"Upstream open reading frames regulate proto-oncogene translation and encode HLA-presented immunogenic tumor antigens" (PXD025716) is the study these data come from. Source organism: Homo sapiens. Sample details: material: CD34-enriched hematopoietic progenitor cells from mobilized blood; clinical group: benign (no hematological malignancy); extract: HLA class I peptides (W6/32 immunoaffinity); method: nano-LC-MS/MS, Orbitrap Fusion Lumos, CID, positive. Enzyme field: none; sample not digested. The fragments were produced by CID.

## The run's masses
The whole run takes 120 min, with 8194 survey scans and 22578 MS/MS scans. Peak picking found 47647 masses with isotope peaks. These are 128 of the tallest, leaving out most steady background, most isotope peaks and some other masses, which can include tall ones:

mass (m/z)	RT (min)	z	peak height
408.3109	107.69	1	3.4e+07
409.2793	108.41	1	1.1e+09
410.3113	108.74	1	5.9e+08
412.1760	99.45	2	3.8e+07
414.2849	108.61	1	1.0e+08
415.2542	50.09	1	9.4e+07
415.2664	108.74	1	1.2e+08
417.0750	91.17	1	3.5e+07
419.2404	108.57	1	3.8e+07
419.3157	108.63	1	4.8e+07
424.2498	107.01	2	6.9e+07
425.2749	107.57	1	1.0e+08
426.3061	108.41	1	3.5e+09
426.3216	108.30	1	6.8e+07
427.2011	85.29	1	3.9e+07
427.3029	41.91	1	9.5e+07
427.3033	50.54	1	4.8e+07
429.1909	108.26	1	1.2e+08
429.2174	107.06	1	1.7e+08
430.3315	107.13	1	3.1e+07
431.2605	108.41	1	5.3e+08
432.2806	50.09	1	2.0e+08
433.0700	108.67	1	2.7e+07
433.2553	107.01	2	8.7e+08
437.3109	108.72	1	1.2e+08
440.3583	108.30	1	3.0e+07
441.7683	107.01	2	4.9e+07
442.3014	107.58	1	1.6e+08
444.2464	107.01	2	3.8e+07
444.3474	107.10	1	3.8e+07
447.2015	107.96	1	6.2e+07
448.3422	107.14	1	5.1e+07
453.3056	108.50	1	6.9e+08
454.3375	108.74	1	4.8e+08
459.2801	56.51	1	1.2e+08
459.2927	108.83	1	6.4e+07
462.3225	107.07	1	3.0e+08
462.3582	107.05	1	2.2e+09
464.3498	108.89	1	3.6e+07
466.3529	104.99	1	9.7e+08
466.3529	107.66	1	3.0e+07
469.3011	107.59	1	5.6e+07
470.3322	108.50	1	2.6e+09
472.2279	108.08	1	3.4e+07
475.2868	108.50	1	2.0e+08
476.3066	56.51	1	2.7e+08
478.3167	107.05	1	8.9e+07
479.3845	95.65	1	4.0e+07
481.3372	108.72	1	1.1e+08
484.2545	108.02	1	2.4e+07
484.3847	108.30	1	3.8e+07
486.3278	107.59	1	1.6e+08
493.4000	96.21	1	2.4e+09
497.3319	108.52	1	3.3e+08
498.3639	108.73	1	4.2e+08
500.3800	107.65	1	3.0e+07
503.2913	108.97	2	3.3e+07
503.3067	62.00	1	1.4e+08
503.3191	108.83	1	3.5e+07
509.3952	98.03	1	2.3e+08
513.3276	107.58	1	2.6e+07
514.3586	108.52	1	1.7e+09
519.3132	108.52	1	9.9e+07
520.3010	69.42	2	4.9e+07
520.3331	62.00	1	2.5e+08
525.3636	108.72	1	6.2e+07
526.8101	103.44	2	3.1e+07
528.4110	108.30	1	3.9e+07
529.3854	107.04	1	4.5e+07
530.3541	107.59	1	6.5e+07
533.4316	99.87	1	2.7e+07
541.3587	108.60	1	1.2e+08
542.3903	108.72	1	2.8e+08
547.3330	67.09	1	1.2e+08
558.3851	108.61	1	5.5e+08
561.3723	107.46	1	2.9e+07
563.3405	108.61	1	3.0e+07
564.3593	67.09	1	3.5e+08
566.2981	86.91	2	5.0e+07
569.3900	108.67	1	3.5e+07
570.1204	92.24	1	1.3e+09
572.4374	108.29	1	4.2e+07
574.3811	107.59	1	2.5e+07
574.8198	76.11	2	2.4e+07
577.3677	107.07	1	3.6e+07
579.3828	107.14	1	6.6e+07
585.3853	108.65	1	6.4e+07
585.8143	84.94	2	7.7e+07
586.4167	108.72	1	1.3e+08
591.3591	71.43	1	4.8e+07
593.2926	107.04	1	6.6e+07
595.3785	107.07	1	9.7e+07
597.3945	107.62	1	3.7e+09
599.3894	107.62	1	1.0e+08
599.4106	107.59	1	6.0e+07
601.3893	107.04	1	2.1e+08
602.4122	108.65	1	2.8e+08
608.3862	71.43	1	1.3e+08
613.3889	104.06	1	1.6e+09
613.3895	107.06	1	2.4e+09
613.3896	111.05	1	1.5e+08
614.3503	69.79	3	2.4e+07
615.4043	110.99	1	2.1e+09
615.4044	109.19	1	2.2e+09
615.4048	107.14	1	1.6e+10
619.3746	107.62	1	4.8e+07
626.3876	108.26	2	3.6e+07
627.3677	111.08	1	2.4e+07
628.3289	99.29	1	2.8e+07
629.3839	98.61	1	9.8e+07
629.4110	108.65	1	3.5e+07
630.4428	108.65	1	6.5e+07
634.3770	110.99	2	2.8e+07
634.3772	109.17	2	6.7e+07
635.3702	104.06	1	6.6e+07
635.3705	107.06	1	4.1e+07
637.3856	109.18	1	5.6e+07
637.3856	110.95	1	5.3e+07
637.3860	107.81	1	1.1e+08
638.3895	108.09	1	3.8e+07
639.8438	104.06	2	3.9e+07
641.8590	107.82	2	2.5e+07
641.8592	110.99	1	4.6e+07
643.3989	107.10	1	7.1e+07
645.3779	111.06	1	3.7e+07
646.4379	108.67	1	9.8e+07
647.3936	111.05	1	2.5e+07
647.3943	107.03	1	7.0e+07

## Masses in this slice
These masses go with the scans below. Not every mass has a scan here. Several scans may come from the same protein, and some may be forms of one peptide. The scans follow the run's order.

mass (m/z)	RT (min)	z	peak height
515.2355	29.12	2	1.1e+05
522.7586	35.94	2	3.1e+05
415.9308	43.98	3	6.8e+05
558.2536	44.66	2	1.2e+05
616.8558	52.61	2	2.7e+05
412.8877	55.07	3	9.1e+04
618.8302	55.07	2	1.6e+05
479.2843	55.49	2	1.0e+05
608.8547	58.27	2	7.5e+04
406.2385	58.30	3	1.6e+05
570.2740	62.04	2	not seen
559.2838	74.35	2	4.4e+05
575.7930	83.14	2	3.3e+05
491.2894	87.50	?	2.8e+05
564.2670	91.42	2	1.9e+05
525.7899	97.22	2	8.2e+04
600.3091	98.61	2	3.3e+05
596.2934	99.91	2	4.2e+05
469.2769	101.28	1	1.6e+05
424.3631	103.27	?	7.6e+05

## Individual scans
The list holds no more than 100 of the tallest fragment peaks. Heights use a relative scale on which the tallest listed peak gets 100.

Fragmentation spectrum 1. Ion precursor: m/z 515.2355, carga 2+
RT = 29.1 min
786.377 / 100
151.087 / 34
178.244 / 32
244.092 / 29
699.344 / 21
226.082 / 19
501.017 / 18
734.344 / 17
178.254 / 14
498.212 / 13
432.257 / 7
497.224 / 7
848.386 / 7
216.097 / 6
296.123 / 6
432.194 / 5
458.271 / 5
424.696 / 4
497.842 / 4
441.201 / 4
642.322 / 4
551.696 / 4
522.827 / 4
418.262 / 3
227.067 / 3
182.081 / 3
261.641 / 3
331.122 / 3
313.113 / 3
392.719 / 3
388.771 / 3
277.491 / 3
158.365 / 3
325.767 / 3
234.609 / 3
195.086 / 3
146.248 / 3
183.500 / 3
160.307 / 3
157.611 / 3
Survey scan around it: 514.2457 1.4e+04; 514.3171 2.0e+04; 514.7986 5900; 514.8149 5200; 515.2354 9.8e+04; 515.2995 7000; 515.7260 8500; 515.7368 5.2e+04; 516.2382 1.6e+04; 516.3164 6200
Possible sequences:
1. NESGKAFNY (prob. 99%)
Protein: Zinc finger protein 813 (ZNF813, Q6ZN06) (or a close relative)
Identified fragments: y1 182.081, a2 216.097, b2-H2O 226.082, b2-NH3 227.067, b2 244.092, y2 296.123, b3-H2O 313.113, b3 331.122, b8++ 424.696, y5 642.322, y6 699.344, b7 734.344, y7 786.377, b8 848.386

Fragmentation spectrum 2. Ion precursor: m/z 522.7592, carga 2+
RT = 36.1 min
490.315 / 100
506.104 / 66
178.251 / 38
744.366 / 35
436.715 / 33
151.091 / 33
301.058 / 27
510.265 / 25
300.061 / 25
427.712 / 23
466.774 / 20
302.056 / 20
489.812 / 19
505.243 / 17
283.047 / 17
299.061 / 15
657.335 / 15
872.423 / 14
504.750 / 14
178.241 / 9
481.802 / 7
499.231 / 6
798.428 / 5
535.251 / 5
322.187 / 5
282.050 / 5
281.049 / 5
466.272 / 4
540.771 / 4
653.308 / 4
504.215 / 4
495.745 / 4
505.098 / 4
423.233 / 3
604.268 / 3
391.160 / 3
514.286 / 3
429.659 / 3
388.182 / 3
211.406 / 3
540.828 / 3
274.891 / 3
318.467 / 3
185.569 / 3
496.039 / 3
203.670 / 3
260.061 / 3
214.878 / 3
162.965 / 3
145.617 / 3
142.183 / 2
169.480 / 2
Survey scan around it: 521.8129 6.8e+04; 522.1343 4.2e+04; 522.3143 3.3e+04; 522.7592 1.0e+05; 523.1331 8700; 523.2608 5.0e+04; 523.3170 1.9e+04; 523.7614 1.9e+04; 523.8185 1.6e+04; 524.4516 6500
Possible sequences:
1. ATQSFSTFR (prob. 99%)
Protein: Cullin-7 (CUL7, Q14999)
Identified fragments: y2 322.187, b4 388.182, y3 423.233, y7-H2O++ 427.712, y7++ 436.715, y4 510.265, b5 535.251, b6-H2O 604.268, y5 657.335, y6 744.366, y7 872.423

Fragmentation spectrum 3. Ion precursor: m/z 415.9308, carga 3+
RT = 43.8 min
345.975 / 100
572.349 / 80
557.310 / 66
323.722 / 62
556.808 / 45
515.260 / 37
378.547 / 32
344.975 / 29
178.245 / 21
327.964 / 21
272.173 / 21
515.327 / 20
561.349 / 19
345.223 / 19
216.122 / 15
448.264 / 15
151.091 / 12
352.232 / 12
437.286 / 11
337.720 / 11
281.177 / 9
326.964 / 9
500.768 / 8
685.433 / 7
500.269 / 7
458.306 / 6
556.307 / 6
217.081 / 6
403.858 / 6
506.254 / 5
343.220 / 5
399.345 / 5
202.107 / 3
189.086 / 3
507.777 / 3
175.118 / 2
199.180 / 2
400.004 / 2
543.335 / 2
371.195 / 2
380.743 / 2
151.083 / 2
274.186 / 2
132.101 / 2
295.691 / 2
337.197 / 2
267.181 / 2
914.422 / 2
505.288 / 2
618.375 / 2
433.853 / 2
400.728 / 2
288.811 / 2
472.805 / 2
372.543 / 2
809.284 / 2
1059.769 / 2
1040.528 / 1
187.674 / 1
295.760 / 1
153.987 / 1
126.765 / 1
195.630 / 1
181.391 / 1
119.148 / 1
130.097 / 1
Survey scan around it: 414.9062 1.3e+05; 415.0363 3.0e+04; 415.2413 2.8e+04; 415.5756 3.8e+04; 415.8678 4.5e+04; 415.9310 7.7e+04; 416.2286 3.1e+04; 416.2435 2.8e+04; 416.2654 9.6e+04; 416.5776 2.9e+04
Possible sequences:
1. RYKLLGGLAVR (prob. 99%)
Protein: Small ribosomal subunit protein uS3 (RPS3, P23396)
Identified fragments: y1 175.118, b3-NH3++ 216.122, b4-H2O++ 272.173, y2 274.186, b4++ 281.177, b5++ 337.720, y7++ 343.220, y3 345.223, b3 448.264, y4 458.306, y5 515.327, b4-H2O 543.335, b4 561.349, y6 572.349, y7 685.433

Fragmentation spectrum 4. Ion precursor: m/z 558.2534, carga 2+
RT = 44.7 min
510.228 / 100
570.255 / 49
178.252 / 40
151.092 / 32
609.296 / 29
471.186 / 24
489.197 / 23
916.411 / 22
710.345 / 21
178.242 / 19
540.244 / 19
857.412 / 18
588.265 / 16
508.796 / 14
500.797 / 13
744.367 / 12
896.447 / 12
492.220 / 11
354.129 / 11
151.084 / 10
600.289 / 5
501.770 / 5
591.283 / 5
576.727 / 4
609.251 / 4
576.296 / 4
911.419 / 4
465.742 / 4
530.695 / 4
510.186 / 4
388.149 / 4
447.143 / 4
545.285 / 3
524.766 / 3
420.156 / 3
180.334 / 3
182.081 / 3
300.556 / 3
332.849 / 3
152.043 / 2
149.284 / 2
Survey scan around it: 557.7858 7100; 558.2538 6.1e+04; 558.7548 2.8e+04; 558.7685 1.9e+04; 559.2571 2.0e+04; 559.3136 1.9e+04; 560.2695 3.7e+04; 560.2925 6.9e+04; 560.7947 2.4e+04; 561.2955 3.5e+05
Possible sequences:
1. EEFTVRDGY (prob. 99%)
Protein: Recombining binding protein suppressor of hairless (RBPJ, Q06330)
Identified fragments: y1 182.081, y3 354.129, b3-H2O 388.149, b4-H2O 489.197, y4-H2O 492.220, y4 510.228, b5-H2O 588.265, y5-H2O 591.283, y5 609.296, y6 710.345, b6-H2O 744.367, y7 857.412, b8-H2O 916.411

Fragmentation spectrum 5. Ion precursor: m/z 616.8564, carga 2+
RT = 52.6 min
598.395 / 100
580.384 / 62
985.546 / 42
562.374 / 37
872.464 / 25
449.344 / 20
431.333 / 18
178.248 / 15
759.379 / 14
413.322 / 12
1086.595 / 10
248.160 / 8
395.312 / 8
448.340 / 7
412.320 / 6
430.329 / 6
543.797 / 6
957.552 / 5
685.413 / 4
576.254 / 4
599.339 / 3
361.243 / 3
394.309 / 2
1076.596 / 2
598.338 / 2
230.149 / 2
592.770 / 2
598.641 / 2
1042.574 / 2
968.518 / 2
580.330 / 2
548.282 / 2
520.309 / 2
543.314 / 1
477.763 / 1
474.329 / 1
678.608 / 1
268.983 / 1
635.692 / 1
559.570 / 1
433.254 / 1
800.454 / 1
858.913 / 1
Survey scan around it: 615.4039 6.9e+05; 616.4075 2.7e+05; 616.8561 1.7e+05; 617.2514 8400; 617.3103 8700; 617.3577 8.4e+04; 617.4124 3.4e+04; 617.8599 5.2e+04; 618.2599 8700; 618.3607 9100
Possible sequences:
1. RYIYYLITK (prob. 99%)
Protein: ADP-ribose glycohydrolase OARD1 (OARD1, Q9Y530)
Identified fragments: y2-H2O 230.149, y2 248.160, y3 361.243, b3 433.254, y4 474.329, b8++ 543.797, b5 759.379, y6 800.454, b6 872.464, a7 957.552, b7-NH3 968.518, b7 985.546, y8 1076.596, b8 1086.595

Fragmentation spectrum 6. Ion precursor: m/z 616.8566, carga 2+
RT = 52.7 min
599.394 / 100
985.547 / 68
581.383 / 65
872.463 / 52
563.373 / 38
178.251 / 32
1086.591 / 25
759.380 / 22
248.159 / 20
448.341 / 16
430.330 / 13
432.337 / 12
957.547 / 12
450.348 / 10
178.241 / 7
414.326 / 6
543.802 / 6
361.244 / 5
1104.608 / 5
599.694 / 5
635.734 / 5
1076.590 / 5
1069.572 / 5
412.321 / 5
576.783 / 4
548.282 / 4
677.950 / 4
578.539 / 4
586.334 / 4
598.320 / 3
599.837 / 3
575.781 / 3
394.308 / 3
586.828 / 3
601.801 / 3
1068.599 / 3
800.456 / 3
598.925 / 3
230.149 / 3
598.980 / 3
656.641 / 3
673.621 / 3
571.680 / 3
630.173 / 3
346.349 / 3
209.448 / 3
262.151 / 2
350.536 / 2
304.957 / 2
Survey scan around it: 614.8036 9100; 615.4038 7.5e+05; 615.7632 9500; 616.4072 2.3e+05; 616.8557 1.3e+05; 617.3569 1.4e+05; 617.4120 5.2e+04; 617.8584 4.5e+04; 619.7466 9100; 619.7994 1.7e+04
The same precursor as scan 5 and at about the same time. Recurring here: that scan's b6, b7, b8, b8++, y2, y3, y6 and y8.
Possible sequences:
1. RYIYYLITK (prob. 99%)
Protein: ADP-ribose glycohydrolase OARD1 (OARD1, Q9Y530)
Identified fragments: y2-H2O 230.149, y2 248.159, y3 361.244, b8++ 543.802, b5 759.380, y6 800.456, b6 872.463, a7 957.547, b7 985.547, b8-NH3 1069.572, y8 1076.590, b8 1086.591

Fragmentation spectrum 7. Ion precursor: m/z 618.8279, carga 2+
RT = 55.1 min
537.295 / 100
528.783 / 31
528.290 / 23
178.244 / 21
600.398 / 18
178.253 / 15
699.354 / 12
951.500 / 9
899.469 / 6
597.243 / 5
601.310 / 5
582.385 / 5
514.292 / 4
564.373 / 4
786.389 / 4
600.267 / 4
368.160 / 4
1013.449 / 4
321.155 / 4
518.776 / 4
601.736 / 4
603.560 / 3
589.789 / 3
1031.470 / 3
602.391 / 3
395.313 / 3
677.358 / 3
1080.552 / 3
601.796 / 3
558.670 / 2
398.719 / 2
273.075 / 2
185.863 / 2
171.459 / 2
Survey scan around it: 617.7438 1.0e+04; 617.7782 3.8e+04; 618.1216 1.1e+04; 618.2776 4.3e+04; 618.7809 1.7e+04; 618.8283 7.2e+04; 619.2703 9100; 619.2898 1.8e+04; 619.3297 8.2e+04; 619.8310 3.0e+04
Possible sequences:
1. RENWISLRY (prob. 99%)
Protein: Transmembrane protein 131-like (TMEM131L, A2VDJ0)
Identified fragments: y2-NH3 321.155, b8++ 528.290, b5 699.354, b6 786.389, b7 899.469, y7 951.500, y8 1080.552

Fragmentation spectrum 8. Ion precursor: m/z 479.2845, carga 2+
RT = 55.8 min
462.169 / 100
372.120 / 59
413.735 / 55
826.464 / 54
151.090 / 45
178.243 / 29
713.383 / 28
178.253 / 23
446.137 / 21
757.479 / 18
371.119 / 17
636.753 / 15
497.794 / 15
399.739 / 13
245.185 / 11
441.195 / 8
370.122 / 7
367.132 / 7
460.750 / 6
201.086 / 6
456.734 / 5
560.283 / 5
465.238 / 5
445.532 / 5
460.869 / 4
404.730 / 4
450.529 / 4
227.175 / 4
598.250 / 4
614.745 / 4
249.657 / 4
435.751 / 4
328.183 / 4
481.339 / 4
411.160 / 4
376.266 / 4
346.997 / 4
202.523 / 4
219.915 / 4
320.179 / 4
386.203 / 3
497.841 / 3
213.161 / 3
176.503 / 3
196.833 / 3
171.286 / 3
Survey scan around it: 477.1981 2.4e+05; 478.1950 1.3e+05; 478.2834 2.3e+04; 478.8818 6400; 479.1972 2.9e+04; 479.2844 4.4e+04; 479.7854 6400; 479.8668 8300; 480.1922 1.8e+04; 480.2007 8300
Possible sequences:
1. AEGKDVLLL (prob. 98%)
Protein: Cell adhesion molecule CEACAM4 (CEACAM4, O75871)
Identified fragments: b2 201.086, y2-H2O 227.175, y2 245.185, DVL internal 328.183, b4 386.203, b8-H2O++ 404.730, b8++ 413.735, b7 713.383, y7 757.479, b8 826.464

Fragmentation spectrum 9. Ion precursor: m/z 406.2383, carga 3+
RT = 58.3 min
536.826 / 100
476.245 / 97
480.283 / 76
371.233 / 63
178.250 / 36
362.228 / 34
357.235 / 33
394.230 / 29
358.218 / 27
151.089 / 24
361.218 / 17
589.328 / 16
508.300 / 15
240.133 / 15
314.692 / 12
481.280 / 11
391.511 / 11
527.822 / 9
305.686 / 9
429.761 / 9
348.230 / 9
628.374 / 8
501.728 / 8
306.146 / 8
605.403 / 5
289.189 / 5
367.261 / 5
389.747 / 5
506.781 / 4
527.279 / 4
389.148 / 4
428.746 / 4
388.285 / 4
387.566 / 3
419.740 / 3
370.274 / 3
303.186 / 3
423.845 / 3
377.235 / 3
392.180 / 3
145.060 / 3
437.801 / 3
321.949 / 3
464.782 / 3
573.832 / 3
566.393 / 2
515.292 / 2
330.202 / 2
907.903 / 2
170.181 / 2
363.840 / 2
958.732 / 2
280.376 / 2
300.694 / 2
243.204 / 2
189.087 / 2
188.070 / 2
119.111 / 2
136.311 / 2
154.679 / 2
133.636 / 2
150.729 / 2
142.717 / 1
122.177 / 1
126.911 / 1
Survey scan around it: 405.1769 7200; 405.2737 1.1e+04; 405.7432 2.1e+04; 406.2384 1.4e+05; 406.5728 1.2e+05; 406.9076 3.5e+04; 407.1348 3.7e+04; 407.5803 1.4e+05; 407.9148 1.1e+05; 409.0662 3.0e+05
Possible sequences:
1. GSLTRLLDSVR (prob. 99%)
Protein: Gem-associated protein 4 (GEMIN4, P57678)
Identified fragments: b2 145.060, b3-H2O 240.133, b6-H2O++ 305.686, b6++ 314.692, y9+++ 358.218, y3 361.218, b7-H2O++ 362.228, b7++ 371.233, b8-H2O++ 419.740, b8++ 428.746, y7++ 429.761, y4 476.245, y8++ 480.283, b5 515.292, y9-H2O++ 527.822, y9++ 536.826, y5 589.328, b6 628.374

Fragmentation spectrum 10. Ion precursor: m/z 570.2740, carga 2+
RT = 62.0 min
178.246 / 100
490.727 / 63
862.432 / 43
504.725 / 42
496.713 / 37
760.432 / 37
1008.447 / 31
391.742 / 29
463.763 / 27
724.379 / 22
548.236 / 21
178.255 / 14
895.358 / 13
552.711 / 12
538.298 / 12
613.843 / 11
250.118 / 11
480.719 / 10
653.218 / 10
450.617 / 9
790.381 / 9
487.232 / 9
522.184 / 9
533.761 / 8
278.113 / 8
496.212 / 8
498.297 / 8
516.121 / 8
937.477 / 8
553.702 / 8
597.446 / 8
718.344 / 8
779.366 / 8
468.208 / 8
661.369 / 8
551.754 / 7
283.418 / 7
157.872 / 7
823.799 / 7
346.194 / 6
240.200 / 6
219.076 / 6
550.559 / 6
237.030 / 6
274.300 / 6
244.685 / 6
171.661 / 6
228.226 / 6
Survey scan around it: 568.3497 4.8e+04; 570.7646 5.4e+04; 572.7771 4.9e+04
Possible sequences:
1. NYDEMKNLL (prob. 99%)
Protein: AF4/FMR2 family member 2 (AFF2, P51816)
Identified fragments: a2 250.118, b2 278.113, b8-NH3++ 496.212, b8++ 504.725, b4 522.184, b5 653.218, y7 862.432, b7 895.358, b8 1008.447

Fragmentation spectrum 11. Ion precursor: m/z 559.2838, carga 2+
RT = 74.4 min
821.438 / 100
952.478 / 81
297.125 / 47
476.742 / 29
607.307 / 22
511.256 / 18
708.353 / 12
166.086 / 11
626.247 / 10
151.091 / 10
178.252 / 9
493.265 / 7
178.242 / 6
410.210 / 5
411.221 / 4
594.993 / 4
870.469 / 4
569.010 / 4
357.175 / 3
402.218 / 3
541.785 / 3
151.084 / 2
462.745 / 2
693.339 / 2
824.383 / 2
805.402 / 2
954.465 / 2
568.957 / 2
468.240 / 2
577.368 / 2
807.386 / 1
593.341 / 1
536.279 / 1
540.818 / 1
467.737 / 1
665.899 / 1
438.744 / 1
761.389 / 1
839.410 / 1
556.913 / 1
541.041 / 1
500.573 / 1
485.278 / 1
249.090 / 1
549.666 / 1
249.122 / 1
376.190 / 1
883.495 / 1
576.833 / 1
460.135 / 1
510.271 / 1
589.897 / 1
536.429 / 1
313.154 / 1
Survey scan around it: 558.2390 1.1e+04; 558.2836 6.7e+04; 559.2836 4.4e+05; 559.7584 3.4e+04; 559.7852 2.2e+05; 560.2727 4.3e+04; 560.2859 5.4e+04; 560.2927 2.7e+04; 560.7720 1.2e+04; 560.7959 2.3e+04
Possible sequences:
1. KYSDITIMF (prob. 99%)
Protein: Guanidinoacetate N-methyltransferase (GAMT, Q14353)
Identified fragments: y1 166.086, y2 297.125, b7-H2O++ 402.218, y3 410.210, b7++ 411.221, b8-H2O++ 467.737, b8-H2O++ isotope 468.240, b8++ 476.742, y4 511.256, b5 607.307, b6 708.353, b7 821.438, b8 952.478

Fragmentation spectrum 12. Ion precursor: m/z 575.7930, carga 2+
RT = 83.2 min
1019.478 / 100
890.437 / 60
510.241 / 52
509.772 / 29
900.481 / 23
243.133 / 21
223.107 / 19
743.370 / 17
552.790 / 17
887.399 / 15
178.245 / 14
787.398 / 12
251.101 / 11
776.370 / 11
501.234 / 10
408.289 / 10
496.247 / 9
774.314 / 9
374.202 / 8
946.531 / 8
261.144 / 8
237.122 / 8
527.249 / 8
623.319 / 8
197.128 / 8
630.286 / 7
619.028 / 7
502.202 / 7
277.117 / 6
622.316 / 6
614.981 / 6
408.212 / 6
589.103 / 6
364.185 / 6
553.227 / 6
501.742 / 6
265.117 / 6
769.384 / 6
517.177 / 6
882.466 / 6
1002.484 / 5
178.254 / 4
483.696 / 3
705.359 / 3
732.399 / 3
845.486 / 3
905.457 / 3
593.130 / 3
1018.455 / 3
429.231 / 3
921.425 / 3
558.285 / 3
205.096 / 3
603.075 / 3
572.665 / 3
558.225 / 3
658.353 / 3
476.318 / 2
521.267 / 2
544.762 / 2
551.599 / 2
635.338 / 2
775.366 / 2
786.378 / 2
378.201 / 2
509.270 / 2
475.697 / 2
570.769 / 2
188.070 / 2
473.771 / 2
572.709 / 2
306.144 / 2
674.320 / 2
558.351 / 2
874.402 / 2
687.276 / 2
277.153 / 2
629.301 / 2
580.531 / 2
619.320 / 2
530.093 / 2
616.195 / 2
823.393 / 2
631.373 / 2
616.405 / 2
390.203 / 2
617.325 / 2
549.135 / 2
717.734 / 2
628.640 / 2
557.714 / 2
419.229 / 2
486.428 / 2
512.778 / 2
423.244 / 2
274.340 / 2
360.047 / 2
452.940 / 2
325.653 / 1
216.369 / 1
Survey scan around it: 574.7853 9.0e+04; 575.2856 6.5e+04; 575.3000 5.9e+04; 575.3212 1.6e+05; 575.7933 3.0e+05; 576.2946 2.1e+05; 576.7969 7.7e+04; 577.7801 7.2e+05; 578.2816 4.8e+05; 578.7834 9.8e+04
Possible sequences:
1. SYIEHIFEI (prob. 99%)
Protein: Astrocytic phosphoprotein PEA-15 (PEA15, Q15121)
Identified fragments: a2 223.107, y2-H2O 243.133, b2 251.101, y2 261.144, FE internal 277.117, YI internal 277.153, b3 364.185, y3-H2O 390.203, y3 408.212, b8-H2O++ 501.234, b8++ 510.241, b5 630.286, y5 658.353, b6 743.370, y6-H2O 769.384, y6 787.398, y7-H2O 882.466, b7 890.437, y7 900.481, b8 1019.478
Looks chimeric with: SYIYTFNQL [z=2] - y3 374.202, y4 521.267, b4 527.249, y5 622.316, b6 775.366

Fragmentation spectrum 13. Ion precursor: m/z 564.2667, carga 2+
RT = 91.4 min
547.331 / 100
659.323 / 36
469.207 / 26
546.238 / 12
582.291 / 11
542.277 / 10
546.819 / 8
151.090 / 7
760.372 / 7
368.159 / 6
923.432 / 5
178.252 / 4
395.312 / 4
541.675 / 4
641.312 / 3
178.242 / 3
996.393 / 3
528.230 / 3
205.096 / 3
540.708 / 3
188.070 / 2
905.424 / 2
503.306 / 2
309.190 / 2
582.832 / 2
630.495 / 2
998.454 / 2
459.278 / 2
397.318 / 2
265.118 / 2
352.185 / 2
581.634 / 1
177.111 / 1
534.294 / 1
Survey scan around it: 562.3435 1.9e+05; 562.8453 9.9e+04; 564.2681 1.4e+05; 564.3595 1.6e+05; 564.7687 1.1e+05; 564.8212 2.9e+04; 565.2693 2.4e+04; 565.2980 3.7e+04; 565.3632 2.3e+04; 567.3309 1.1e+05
Possible sequences:
1. SEDTLLTYW (prob. 99%)
Protein: Dedicator of cytokinesis protein 11 (DOCK11, Q5JSL3)
Identified fragments: y1 205.096, TY internal 265.118, y2 368.159, y3 469.207, b5-H2O 528.230, b5 546.238, y4 582.291, b6-H2O 641.312, b6 659.323, b7 760.372, b8-H2O 905.424, b8 923.432

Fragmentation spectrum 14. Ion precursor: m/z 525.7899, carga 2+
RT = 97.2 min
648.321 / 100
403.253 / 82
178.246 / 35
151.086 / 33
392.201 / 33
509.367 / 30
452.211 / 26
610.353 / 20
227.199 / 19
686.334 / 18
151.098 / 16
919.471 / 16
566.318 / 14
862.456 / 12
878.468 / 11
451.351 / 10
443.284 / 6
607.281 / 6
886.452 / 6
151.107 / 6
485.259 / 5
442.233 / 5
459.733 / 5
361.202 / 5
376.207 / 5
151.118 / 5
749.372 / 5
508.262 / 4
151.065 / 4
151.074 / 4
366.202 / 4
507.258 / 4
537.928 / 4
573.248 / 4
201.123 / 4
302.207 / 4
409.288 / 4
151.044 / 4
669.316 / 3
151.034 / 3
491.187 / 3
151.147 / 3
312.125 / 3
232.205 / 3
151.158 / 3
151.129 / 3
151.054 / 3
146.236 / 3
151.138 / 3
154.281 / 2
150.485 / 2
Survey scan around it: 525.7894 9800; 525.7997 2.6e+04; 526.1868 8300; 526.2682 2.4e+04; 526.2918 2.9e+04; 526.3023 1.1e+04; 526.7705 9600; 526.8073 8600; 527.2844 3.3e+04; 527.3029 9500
Possible sequences:
1. EEILYTLGL (prob. 99%)
Protein: Cell division cycle and apoptosis regulator protein 1 (CCAR1, Q8IX12)
Identified fragments: y3 302.207, y4 403.253, b4 485.259, y5 566.318, b5 648.321, b6 749.372, b7 862.456, b8 919.471

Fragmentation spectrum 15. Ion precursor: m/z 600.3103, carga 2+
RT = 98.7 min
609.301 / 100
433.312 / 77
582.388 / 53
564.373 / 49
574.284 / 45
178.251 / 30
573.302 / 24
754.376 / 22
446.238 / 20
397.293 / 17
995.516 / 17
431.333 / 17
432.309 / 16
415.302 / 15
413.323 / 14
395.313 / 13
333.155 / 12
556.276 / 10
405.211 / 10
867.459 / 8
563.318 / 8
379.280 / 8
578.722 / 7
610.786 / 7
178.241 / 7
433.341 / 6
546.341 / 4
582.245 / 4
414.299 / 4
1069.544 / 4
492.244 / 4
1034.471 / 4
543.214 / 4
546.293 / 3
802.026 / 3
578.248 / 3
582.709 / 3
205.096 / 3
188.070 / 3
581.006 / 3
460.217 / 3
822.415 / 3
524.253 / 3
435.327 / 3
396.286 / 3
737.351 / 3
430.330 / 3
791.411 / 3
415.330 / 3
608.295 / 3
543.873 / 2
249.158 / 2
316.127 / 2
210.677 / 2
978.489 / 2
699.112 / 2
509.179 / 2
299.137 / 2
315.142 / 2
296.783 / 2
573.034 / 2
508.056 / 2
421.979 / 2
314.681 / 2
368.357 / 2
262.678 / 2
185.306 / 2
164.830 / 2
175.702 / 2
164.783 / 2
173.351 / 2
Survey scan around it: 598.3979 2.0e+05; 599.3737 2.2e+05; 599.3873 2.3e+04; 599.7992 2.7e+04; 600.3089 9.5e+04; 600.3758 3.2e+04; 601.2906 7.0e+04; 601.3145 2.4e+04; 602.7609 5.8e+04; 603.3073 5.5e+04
Possible sequences:
1. TYLNVYLQW (prob. 99%)
Protein: Pre-mRNA-splicing factor ATP-dependent RNA helicase PRP16 (DHX38, Q92620)
Identified fragments: y1 205.096, y2-H2O 315.142, y2-NH3 316.127, y2 333.155, YLQ internal 405.211, y3 446.238, b4 492.244, b5-H2O 573.302, b5-NH3 574.284, y4 609.301, b6-NH3 737.351, b6 754.376, y6 822.415, b7 867.459, b8-NH3 978.489, b8 995.516

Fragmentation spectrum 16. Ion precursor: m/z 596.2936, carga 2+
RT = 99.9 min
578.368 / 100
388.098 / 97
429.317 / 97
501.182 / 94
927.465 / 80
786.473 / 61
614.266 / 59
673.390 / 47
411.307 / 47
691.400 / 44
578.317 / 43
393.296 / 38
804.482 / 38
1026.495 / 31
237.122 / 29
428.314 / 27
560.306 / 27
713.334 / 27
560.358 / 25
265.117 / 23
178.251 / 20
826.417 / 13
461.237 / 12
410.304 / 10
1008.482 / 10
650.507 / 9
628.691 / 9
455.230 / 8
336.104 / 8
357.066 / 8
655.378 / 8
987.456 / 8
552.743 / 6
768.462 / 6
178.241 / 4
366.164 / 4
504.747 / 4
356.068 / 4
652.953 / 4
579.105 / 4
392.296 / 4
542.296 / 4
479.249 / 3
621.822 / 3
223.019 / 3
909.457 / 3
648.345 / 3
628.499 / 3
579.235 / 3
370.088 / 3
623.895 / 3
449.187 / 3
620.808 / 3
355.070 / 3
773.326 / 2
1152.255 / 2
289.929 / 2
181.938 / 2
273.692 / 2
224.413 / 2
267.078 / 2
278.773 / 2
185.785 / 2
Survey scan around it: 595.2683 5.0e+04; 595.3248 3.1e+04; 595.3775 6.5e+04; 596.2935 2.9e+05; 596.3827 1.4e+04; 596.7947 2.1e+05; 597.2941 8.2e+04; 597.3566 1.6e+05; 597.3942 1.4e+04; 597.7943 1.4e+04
Possible sequences:
1. TYAFMVLVTM[+15.9949] (prob. 90%)
Protein: Transient receptor potential cation channel subfamily V member 6 (TRPV6, Q9H1D0)
Identified fragments: a2 237.122, b2 265.117, y3 366.164, y4-H2O 461.237, y4 479.249, y5-H2O 560.306, y5 578.317, b5 614.266, b6 713.334, b7 826.417, y8-H2O 909.457, y8 927.465

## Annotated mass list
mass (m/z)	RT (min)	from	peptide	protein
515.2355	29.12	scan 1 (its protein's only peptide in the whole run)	NESGKAFNY	ZNF813 (or a close relative) (rests on one peptide)
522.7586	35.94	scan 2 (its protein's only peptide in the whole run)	ATQSFSTFR	CUL7 (rests on one peptide)
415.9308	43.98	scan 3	RYKLLGGLAVR	RPS3
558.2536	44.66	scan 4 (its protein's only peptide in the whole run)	EEFTVRDGY	RBPJ (rests on one peptide)
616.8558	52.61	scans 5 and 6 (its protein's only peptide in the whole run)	RYIYYLITK	OARD1 (rests on one peptide)
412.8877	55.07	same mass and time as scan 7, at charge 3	RENWISLRY	TMEM131L
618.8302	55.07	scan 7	RENWISLRY	TMEM131L
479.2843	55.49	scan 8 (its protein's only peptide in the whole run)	AEGKDVLLL	CEACAM4 (rests on one peptide)
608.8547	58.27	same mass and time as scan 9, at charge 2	GSLTRLLDSVR	GEMIN4
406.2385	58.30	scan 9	GSLTRLLDSVR	GEMIN4
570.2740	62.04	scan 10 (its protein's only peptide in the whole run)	NYDEMKNLL	AFF2 (rests on one peptide)
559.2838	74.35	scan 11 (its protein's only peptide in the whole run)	KYSDITIMF	GAMT (rests on one peptide)
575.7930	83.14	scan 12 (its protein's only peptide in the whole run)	SYIEHIFEI	PEA15 (rests on one peptide)
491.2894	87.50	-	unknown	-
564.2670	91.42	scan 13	SEDTLLTYW	DOCK11
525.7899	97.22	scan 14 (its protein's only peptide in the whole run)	EEILYTLGL	CCAR1 (rests on one peptide)
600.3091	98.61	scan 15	TYLNVYLQW	DHX38
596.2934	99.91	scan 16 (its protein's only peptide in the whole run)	TYAFMVLVTM[+15.9949]	TRPV6 (rests on one peptide)
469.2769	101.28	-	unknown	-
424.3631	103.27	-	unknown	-